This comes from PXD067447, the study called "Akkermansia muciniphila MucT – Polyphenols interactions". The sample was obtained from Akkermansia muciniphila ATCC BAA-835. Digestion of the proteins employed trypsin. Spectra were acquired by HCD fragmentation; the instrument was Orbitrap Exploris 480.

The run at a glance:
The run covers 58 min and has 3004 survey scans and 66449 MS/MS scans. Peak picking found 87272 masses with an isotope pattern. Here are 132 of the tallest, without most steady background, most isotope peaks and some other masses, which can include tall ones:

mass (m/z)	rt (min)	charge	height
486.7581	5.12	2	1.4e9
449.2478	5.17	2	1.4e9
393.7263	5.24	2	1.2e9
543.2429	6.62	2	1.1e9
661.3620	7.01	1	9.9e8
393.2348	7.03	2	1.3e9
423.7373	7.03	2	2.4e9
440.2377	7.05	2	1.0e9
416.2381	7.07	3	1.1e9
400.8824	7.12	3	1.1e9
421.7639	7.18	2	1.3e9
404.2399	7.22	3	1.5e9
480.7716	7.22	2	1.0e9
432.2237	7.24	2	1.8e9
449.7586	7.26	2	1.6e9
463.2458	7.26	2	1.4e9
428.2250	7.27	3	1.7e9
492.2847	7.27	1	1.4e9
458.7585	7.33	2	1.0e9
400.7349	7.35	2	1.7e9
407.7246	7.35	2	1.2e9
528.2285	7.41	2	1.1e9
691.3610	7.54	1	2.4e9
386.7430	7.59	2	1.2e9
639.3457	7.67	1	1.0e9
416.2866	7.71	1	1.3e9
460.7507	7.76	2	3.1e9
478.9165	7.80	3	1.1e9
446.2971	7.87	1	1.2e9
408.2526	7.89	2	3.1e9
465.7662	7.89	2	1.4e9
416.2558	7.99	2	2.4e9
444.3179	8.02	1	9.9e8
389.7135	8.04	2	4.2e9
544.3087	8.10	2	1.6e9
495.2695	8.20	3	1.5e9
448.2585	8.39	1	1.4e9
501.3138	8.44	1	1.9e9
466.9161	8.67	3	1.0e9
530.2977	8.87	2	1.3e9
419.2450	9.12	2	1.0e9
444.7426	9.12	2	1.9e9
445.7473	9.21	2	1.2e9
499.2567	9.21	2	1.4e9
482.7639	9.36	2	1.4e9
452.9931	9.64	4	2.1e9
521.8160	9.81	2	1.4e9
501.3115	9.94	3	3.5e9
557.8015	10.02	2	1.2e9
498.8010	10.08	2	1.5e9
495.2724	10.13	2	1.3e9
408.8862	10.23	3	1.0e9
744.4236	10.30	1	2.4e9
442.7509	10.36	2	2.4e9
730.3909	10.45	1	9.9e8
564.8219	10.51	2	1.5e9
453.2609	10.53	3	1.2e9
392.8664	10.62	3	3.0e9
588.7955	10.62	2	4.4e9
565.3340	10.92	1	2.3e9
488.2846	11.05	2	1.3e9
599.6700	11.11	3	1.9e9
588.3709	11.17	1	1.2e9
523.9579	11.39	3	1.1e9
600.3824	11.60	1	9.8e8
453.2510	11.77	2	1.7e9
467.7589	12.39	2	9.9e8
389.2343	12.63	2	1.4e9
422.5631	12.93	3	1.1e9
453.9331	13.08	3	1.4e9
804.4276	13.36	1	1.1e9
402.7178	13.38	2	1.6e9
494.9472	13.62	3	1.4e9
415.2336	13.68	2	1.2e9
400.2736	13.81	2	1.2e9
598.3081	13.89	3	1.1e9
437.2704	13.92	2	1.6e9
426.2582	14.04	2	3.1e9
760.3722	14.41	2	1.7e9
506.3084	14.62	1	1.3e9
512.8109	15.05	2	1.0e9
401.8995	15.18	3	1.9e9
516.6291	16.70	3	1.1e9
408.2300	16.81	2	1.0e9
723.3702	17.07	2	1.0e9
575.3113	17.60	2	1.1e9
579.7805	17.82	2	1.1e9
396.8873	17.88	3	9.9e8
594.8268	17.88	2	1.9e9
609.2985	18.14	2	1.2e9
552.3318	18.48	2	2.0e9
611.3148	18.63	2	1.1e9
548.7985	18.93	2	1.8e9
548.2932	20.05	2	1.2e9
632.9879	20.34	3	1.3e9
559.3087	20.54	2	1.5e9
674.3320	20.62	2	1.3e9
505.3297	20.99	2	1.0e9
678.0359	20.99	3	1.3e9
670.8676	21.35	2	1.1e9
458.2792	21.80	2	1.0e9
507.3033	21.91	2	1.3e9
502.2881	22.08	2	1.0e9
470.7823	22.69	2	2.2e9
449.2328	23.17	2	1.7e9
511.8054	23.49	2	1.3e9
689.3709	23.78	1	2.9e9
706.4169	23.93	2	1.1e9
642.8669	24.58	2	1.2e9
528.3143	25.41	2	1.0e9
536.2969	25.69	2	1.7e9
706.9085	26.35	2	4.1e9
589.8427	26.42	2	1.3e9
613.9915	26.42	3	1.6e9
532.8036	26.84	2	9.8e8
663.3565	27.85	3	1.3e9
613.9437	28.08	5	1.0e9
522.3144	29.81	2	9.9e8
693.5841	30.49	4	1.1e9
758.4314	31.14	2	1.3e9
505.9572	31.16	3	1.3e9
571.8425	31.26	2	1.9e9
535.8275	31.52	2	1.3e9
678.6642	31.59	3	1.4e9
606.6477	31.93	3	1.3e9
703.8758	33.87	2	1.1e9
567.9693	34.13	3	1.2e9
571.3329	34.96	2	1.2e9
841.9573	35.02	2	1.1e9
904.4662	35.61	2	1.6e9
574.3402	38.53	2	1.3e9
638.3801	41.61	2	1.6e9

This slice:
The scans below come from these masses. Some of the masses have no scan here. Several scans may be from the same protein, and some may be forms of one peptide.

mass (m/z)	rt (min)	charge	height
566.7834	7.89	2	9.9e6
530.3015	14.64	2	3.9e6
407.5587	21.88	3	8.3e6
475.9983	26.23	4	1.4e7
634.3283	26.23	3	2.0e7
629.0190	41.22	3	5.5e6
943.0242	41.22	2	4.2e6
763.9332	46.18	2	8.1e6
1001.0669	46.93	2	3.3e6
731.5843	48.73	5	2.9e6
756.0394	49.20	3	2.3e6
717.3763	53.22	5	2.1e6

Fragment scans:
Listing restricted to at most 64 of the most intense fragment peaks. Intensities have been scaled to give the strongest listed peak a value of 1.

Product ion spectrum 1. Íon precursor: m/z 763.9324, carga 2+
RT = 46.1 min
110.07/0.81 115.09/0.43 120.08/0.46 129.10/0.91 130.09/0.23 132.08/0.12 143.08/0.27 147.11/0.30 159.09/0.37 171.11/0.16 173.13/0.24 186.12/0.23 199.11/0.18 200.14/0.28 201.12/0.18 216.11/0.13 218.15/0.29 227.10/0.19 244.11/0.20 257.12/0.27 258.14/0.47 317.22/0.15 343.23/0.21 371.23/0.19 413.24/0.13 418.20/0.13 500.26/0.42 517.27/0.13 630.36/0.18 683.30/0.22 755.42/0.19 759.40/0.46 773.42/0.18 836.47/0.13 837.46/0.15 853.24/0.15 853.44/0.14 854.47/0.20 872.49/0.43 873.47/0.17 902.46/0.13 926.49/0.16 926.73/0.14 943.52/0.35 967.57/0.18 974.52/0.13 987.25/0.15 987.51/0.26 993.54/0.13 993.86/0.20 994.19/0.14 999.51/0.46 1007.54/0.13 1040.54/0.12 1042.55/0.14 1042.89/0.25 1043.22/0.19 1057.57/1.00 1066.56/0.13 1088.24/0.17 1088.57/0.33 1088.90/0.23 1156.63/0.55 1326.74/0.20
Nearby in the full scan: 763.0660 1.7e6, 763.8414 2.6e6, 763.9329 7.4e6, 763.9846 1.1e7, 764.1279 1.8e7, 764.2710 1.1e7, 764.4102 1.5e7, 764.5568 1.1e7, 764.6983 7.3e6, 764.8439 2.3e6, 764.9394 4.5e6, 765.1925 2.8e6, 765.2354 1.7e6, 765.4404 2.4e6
Fragment annotation:
418.20 → y3
517.27 → y4
630.36 → y5
759.40 → y6
872.49 → y7
943.52 → y8
1057.57 → y9
1156.63 → y10
1326.74 → y12
201.12 → b2
258.14 → b3
371.23 → b4
854.47 → y7-H2O
926.49 → y8-NH3
1040.54 → y9-NH3
173.13 → a2
343.23 → a4
755.42 → p-NH3^2
Best hit: SLGLVNAIELVENR
Chance of being right: 99%
Source protein: Adenosylmethionine-8-amino-7-oxononanoate aminotransferase (bioA, B2UNW1)

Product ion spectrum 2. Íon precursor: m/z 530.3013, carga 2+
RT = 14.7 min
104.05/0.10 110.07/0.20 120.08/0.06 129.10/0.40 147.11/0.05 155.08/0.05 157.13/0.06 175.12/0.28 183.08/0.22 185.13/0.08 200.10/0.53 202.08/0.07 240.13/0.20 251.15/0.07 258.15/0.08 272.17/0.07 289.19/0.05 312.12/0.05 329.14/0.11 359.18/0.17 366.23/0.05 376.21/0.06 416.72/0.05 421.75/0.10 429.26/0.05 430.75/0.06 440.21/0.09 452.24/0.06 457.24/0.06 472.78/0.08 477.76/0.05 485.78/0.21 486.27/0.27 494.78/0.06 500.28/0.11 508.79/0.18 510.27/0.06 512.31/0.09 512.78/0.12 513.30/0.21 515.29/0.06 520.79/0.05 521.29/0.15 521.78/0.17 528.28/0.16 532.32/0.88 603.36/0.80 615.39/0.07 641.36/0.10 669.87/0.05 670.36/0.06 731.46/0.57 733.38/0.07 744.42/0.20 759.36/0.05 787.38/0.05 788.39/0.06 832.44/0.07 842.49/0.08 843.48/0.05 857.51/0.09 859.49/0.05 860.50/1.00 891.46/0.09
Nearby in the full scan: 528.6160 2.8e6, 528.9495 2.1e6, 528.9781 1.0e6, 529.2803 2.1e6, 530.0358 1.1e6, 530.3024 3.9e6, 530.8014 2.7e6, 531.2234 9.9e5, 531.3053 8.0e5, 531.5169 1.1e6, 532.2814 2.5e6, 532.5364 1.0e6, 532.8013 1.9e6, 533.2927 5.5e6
Fragment annotation:
175.12 → y1
532.32 → y4
603.36 → y5
731.46 → y6
366.23 → y6^2
860.50 → y7
430.75 → y7^2
494.78 → y8^2
200.10 → b2
329.14 → b3
457.24 → b4
528.28 → b5
515.29 → y4-NH3
842.49 → y7-H2O
421.75 → y7-H2O^2
485.78 → y8-H2O^2
486.27 → y8-NH3^2
183.08 → b2-NH3
312.12 → b3-NH3
440.21 → b4-NH3
510.27 → b5-H2O
521.29 → p-H2O^2
521.78 → p-NH3^2
240.13 → int EK-H2O
258.15 → int EK
120.08 → immonium F
Best hit: AQEKAPLFR
Chance of being right: 99%
Source protein: Adenosylmethionine-8-amino-7-oxononanoate aminotransferase (bioA, B2UNW1)

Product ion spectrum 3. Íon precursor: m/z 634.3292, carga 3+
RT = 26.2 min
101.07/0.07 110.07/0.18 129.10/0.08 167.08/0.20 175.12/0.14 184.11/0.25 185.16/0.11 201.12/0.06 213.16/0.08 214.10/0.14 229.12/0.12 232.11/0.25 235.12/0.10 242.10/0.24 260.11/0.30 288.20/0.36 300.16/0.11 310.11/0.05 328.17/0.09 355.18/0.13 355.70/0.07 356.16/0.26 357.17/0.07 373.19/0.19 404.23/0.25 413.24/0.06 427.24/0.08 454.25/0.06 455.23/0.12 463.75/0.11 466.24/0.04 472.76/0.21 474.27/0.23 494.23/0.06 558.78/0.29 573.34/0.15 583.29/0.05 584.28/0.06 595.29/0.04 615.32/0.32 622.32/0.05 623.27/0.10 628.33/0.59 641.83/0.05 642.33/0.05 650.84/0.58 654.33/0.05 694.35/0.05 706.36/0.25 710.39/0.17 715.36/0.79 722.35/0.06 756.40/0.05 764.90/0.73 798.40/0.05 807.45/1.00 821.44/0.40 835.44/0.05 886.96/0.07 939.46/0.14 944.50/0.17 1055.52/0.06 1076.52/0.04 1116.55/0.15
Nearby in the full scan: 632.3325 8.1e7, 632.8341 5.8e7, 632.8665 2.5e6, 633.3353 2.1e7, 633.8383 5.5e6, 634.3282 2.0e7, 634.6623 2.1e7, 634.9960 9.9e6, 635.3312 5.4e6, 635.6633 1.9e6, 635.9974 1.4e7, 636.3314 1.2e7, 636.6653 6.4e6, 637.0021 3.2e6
Fragment annotation:
175.12 → y1
288.20 → y2
474.27 → y4
573.34 → y5
710.39 → y6
355.70 → y6^2
807.45 → y7
404.23 → y7^2
944.50 → y8
472.76 → y8^2
1116.55 → y10
558.78 → y10^2
615.32 → y11^2
650.84 → y12^2
715.36 → y13^2
764.90 → y14^2
821.44 → y15^2
886.96 → y16^2
260.11 → b2
373.19 → b3
463.75 → y8-H2O^2
641.83 → y12-H2O^2
642.33 → y12-NH3^2
706.36 → y13-H2O^2
242.10 → b2-H2O
355.18 → b3-H2O
356.16 → b3-NH3
454.25 → b4-H2O
455.23 → b4-NH3
583.29 → b5-H2O
584.28 → b5-NH3
654.33 → b6-H2O
939.46 → b9-H2O
1076.52 → b10-H2O
101.07 → a1
232.11 → a2
628.33 → p-H2O^3
185.16 → int IV-CO
201.12 → int VE-CO
213.16 → int IV
229.12 → int VE
235.12 → int HP
300.16 → int VEA
310.11 → int GDH
413.24 → int IVEA
110.07 → immonium H
Best hit: QMIVEALGDHPHVGEIR
Chance of being right: 99%
Source protein: Adenosylmethionine-8-amino-7-oxononanoate aminotransferase (bioA, B2UNW1)

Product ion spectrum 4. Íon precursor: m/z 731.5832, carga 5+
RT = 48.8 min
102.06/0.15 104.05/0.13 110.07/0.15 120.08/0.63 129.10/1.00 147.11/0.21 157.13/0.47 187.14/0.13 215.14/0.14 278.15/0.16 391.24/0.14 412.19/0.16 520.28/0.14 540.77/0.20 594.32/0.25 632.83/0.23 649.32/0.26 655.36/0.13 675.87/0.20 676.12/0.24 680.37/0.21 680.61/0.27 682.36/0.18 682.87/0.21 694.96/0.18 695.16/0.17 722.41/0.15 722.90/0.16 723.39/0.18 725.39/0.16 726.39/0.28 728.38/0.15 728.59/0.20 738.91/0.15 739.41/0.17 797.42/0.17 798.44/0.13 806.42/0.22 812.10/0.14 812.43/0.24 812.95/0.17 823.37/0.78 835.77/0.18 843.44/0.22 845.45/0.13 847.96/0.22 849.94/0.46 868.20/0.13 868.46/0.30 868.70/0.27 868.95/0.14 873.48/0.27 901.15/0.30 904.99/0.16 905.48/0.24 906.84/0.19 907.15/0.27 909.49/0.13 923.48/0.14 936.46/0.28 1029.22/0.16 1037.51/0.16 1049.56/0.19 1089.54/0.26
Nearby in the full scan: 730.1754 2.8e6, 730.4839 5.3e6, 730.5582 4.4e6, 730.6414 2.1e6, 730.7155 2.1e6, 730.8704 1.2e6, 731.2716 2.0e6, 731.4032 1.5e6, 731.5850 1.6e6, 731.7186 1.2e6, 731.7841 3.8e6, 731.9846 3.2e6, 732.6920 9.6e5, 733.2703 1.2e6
Fragment annotation:
147.11 → y1
278.15 → y2
391.24 → y3
520.28 → y4
649.32 → y5
823.37 → y6
412.19 → y6^2
936.46 → y7
1037.51 → y8
806.42 → y13^2
849.94 → y14^2
923.48 → y15^2
1089.54 → y18^2
797.42 → y20^3
798.44 → b7
632.83 → b11^2
682.36 → b12^2
738.91 → b13^2
812.43 → b14^2
847.96 → b15^2
904.99 → b16^2
129.10 → y1-H2O
868.46 → b8-NH3
157.13 → a2
187.14 → int IT-CO
215.14 → int IT
102.06 → immonium E
104.05 → immonium M
110.07 → immonium H
120.08 → immonium F
682.87 → b12^2 iso1
739.41 → b13^2 iso1
Best hit: AIKEQLDSLEHVIFANFSHRPAITLC(pam)EELMK
Chance of being right: 90%
Source protein: Adenosylmethionine-8-amino-7-oxononanoate aminotransferase (bioA, B2UNW1)

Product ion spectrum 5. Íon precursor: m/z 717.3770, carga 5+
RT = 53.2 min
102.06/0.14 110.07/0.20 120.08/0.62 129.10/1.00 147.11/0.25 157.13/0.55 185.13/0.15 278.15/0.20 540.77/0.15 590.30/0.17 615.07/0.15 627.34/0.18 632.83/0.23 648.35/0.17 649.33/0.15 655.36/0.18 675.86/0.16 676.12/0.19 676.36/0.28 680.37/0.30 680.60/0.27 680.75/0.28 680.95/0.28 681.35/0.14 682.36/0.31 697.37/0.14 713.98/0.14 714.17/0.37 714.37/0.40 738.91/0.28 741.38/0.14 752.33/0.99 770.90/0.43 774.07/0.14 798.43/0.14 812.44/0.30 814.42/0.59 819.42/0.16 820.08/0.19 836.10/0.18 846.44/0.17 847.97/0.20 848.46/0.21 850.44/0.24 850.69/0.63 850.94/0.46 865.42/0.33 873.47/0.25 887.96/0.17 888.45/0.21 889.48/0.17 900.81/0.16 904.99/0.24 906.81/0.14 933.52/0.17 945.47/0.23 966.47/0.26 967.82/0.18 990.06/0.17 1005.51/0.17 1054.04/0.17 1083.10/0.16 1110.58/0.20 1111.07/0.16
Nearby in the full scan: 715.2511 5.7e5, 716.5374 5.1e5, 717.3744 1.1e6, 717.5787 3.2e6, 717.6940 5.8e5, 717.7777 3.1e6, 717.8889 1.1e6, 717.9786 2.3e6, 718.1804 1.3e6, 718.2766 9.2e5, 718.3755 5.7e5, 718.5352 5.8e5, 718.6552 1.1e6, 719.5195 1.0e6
Relative to scan 4, the neutral mass is about 71.03 Da lighter. Recurring here: scan 4's b12^2, b13^2, b14^2, b15^2, b16^2, y1, y2 and y5. Shifted by that mass, divided by the ion's charge: scan 4's y6 to 752.33, y7 to 865.42, y8 to 966.47, y13^2 to 770.90, y14^2 to 814.42.
Fragment annotation:
147.11 → y1
278.15 → y2
649.33 → y5
752.33 → y6
865.42 → y7
966.47 → y8
770.90 → y13^2
814.42 → y14^2
887.96 → y15^2
1054.04 → y18^2
1110.58 → y19^2
819.42 → y21^3
185.13 → b2
798.43 → b7
632.83 → b11^2
682.36 → b12^2
738.91 → b13^2
812.44 → b14^2
847.97 → b15^2
904.99 → b16^2
906.81 → b24^3
129.10 → y1-H2O
157.13 → a2
713.98 → p-NH3^5
102.06 → immonium E
110.07 → immonium H
120.08 → immonium F
714.17 → p-NH3^5 iso1
714.37 → p-NH3^5 iso2
Best hit: AIKEQLDSLEHVIFANFSHRPAITLCEELMK
Chance of being right: 99%
Source protein: Adenosylmethionine-8-amino-7-oxononanoate aminotransferase (bioA, B2UNW1)

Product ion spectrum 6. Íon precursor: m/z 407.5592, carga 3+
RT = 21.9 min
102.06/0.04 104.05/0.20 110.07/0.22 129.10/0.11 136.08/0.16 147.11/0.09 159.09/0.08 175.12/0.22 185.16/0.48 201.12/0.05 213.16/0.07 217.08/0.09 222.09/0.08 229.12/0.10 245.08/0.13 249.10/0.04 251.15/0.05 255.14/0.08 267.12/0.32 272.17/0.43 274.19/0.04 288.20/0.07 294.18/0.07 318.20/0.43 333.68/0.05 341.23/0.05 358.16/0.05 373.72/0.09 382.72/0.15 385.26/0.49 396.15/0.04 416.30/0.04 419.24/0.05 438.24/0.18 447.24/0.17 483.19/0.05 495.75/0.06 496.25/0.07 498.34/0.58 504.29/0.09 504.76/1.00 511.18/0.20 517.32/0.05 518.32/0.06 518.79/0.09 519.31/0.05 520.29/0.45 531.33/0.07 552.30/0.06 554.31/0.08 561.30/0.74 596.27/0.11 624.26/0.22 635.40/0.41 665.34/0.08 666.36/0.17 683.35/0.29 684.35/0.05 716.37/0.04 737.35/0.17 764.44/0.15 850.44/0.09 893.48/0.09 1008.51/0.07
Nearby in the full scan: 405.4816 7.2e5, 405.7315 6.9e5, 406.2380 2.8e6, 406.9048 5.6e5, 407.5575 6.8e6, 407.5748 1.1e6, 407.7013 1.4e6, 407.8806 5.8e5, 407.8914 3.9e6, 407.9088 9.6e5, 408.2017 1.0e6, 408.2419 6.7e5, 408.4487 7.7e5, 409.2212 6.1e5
Fragment annotation:
175.12 → y1
272.17 → y2
385.26 → y3
498.34 → y4
635.40 → y5
318.20 → y5^2
764.44 → y6
382.72 → y6^2
893.48 → y7
447.24 → y7^2
1008.51 → y8
504.76 → y8^2
561.30 → y9^2
213.16 → b2
255.14 → y2-NH3
373.72 → y6-H2O^2
438.24 → y7-H2O^2
495.75 → y8-H2O^2
496.25 → y8-NH3^2
552.30 → y9-H2O^2
185.16 → a2
201.12 → int LD-CO
217.08 → int DE-CO
229.12 → int LD
245.08 → int DE
251.15 → int HI
358.16 → int LDE
396.15 → int EEH
511.18 → int DEEH
102.06 → immonium E
110.07 → immonium H
Best hit: VLDEEHIIPR
Chance of being right: 99%
Source protein: Adenosylmethionine-8-amino-7-oxononanoate aminotransferase (bioA, B2UNW1)

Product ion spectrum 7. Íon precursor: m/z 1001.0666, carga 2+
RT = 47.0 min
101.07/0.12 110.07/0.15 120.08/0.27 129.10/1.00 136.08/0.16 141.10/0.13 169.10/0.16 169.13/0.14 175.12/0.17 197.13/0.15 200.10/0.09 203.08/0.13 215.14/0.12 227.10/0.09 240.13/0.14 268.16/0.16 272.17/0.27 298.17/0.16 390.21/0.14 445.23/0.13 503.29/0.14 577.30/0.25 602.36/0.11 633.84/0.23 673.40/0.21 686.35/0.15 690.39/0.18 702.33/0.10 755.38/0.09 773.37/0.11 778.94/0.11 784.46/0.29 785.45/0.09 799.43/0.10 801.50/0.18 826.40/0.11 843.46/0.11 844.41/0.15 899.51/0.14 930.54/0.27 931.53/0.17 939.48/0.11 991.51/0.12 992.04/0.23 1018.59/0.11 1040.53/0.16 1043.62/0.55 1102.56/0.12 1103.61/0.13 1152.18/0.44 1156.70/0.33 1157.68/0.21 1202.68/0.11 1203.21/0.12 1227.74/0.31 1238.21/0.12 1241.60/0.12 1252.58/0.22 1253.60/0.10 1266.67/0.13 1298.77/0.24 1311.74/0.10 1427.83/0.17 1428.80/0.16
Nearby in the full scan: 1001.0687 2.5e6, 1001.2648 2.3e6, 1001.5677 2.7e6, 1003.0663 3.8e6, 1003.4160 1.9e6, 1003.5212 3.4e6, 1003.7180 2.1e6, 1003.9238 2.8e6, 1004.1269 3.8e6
Fragment annotation:
175.12 → y1
390.21 → y3
503.29 → y4
602.36 → y5
673.40 → y6
801.50 → y7
930.54 → y8
1043.62 → y9
1156.70 → y10
1227.74 → y11
1298.77 → y12
1427.83 → y13
899.51 → y16^2
445.23 → b4
702.33 → b6
773.37 → b7
844.41 → b8
784.46 → y7-NH3
298.17 → b3-H2O
826.40 → b8-H2O
939.48 → b9-H2O
992.04 → p-NH3^2
101.07 → immonium Q
Best hit: TTLEQEAAILEKAVIQSR as its M+1 isotope
Chance of being right: 90%
Source protein: Chromosome partition protein Smc (Amuc_0706, B2UQ08)

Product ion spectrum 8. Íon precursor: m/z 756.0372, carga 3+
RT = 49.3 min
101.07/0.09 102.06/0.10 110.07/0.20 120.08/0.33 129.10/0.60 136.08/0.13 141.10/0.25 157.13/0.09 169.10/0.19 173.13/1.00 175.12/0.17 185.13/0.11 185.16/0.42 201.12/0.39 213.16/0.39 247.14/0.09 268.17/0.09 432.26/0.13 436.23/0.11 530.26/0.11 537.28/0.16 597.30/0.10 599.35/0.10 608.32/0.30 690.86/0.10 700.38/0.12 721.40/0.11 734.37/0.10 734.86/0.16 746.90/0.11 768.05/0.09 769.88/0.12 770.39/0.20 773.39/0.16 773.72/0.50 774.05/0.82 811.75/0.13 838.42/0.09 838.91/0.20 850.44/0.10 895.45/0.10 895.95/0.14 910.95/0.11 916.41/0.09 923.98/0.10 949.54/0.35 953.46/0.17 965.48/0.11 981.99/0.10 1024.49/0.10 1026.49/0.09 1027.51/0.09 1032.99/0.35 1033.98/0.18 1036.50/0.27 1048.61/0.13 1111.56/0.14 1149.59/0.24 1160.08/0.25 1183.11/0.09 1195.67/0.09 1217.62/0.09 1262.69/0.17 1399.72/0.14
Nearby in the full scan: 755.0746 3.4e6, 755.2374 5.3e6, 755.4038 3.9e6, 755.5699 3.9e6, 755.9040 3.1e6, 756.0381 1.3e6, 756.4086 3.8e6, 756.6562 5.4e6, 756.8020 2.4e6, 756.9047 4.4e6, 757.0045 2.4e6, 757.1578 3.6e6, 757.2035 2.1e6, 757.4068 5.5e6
Fragment annotation:
175.12 → y1
436.23 → y4
537.28 → y5
608.32 → y6
721.40 → y7
850.44 → y8
965.48 → y9
1036.50 → y10
1149.59 → y11
1262.69 → y12
1399.72 → y13
700.38 → y13^2
923.98 → y17^2
1032.99 → y19^2
201.12 → b2
1024.49 → y19-NH3^2
173.13 → a2
102.06 → immonium E
110.07 → immonium H
120.08 → immonium F
136.08 → immonium Y
Best hit: SLCDAYNVHLIADEIATGFGR as its M+1 isotope
Chance of being right: 99%
Source protein: Adenosylmethionine-8-amino-7-oxononanoate aminotransferase (bioA, B2UNW1)

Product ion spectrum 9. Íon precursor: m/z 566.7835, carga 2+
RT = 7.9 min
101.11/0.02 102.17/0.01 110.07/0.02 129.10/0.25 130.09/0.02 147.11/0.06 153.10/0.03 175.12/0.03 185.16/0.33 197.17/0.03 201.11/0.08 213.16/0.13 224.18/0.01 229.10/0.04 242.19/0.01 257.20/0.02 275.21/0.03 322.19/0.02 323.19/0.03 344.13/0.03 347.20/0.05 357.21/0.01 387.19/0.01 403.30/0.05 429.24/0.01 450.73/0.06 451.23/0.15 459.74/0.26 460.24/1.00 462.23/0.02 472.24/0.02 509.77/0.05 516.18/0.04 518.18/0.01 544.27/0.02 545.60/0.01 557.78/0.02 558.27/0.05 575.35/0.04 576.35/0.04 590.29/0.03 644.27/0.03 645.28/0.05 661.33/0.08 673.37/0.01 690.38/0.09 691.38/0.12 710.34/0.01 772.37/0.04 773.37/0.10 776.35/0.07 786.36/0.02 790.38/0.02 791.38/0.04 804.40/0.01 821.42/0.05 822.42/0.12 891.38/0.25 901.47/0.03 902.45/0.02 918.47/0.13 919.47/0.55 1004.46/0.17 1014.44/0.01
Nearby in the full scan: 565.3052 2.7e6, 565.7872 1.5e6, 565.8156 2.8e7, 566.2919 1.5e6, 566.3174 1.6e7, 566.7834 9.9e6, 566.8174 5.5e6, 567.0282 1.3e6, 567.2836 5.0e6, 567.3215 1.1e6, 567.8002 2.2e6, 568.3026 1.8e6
Fragment annotation:
175.12 → y1
347.20 → y3
462.23 → y4
590.29 → y5
661.33 → y6
776.35 → y7
891.38 → y8
1004.46 → y9
242.19 → b2
357.21 → b3
472.24 → b4
786.36 → b7
224.18 → b2-H2O
101.11 → a1
557.78 → p-H2O^2
558.27 → p-NH3^2
Best hit: KLDDAQDATR
Chance of being right: 99%
Source protein: Chromosome partition protein Smc (Amuc_0706, B2UQ08)
Probable second peptide in the scan: IVPMDGDKKK [z=2] - y1 147.11, b2 213.16, y2 275.21, y3 403.30, y5 575.35, y6 690.38, y7 821.42, y8 918.47

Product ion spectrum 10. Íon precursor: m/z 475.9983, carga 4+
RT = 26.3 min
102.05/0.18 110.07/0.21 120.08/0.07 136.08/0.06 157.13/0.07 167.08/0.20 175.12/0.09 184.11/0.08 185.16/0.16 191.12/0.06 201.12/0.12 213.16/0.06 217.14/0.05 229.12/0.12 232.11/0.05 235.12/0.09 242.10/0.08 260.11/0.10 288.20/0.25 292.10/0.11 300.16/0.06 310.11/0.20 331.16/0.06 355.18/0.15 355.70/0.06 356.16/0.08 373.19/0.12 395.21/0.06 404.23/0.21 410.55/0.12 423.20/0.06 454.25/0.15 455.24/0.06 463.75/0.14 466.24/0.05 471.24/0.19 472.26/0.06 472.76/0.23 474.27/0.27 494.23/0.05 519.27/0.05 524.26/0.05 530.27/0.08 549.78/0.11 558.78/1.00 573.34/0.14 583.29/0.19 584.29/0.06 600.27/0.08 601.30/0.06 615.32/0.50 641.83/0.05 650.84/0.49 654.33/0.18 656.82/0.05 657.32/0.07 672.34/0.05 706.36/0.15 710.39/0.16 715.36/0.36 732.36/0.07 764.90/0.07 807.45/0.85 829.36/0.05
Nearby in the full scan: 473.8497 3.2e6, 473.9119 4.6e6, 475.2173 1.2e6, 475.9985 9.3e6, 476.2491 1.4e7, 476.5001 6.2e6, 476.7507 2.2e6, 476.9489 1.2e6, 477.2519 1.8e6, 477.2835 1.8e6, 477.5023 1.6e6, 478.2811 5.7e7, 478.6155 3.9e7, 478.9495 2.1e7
Same neutral mass as scan 3, at another charge and at about the same time. The peaks in common include scan 3's y7, y7^2, y8^2, y10^2, y11^2, y12^2, y13^2 and y14^2.
Fragment annotation:
175.12 → y1
288.20 → y2
474.27 → y4
573.34 → y5
710.39 → y6
355.70 → y6^2
807.45 → y7
404.23 → y7^2
472.76 → y8^2
530.27 → y9^2
558.78 → y10^2
615.32 → y11^2
410.55 → y11^3
650.84 → y12^2
715.36 → y13^2
764.90 → y14^2
260.11 → b2
373.19 → b3
472.26 → b4
601.30 → b5
672.34 → b6
463.75 → y8-H2O^2
549.78 → y10-H2O^2
641.83 → y12-H2O^2
706.36 → y13-H2O^2
242.10 → b2-H2O
355.18 → b3-H2O
454.25 → b4-H2O
583.29 → b5-H2O
654.33 → b6-H2O
232.11 → a2
185.16 → int IV-CO
201.12 → int VE-CO
213.16 → int IV
229.12 → int VE
235.12 → int HP
300.16 → int VEA
310.11 → int GDH
423.20 → int LGDH
102.05 → immonium E
110.07 → immonium H
Best hit: QMIVEALGDHPHVGEIR
Chance of being right: 99%
Source protein: Adenosylmethionine-8-amino-7-oxononanoate aminotransferase (bioA, B2UNW1)

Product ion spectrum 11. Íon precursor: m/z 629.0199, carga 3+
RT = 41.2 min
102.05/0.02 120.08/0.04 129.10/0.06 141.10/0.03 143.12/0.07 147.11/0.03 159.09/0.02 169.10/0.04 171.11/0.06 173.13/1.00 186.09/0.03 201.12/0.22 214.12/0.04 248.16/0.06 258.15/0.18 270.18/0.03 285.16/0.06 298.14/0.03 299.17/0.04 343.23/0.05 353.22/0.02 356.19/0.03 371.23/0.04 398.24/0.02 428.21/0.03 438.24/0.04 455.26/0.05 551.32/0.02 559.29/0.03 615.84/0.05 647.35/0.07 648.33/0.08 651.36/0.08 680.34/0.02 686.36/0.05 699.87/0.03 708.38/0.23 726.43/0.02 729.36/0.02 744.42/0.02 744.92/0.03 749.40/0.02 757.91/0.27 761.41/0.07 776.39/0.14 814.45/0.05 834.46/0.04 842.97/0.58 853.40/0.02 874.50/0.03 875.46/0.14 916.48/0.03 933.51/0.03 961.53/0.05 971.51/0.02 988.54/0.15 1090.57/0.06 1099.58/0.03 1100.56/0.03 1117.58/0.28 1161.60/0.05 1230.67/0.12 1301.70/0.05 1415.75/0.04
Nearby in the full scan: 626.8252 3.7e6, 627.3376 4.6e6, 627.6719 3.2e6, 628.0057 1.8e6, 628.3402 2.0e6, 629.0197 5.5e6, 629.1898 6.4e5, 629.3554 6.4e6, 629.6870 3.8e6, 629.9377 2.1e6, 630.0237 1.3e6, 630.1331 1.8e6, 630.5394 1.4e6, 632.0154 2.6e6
Compared with scan 1, the neutral mass is about 358.19 Da heavier. Shared peaks include that scan's b2, b3 and b4. Moved by the same mass: scan 1's y3 to 776.39 (y6 here), y4 to 875.46 (y7 here), y5 to 988.54 (y8 here), y6 to 1117.58 (y9 here), y7 to 1230.67 (y10 here).
Fragment annotation:
147.11 → y1
248.16 → y2
647.35 → y5
776.39 → y6
875.46 → y7
438.24 → y7^2
988.54 → y8
1117.58 → y9
559.29 → y9^2
1230.67 → y10
615.84 → y10^2
1301.70 → y11
651.36 → y11^2
1415.75 → y12
708.38 → y12^2
757.91 → y13^2
814.45 → y14^2
842.97 → y15^2
201.12 → b2
258.15 → b3
371.23 → b4
129.10 → y1-H2O
971.51 → y8-NH3
1099.58 → y9-H2O
1100.56 → y9-NH3
699.87 → y12-NH3^2
749.40 → y13-NH3^2
834.46 → y15-NH3^2
353.22 → b4-H2O
173.13 → a2
343.23 → a4
143.12 → int LG-CO
171.11 → int LG
186.09 → int NA
214.12 → int VN
270.18 → int GLV
285.16 → int VNA
299.17 → int NAI
398.24 → int LVNA
428.21 → int NAIE
102.05 → immonium E
Best hit: SLGLVNAIELVENRETK
Chance of being right: 99%
Source protein: Adenosylmethionine-8-amino-7-oxononanoate aminotransferase (bioA, B2UNW1)

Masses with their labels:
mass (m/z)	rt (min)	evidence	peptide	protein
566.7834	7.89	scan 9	KLDDAQDATR	Chromosome partition protein Smc (B2UQ08)
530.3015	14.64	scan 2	AQEKAPLFR	bioA
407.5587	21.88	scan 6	VLDEEHIIPR	bioA
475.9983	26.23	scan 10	QMIVEALGDHPHVGEIR	bioA
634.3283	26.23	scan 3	QMIVEALGDHPHVGEIR	bioA
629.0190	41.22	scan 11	SLGLVNAIELVENRETK	bioA
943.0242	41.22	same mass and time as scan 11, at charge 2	SLGLVNAIELVENRETK	bioA
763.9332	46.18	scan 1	SLGLVNAIELVENR	bioA
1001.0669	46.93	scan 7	TTLEQEAAILEKAVIQSR as its M+1 isotope	Chromosome partition protein Smc (B2UQ08)
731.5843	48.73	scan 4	AIKEQLDSLEHVIFANFSHRPAITLC(pam)EELMK	bioA
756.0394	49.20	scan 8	SLCDAYNVHLIADEIATGFGR as its M+1 isotope	bioA
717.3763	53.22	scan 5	AIKEQLDSLEHVIFANFSHRPAITLCEELMK	bioA

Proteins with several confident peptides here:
- Scans 1, 2, 3, 4, 5, 6, 8, 10 and 11: 7 peptides of Adenosylmethionine-8-amino-7-oxononanoate aminotransferase (bioA, B2UNW1). These scans cover residues 70-100, 242-262 and 337-389 of its 449 residues.
- Scans 7 and 9: 2 peptides of Chromosome partition protein Smc (Amuc_0706, B2UQ08). These scans cover residues 36-53 and 55-64 of its 349 residues.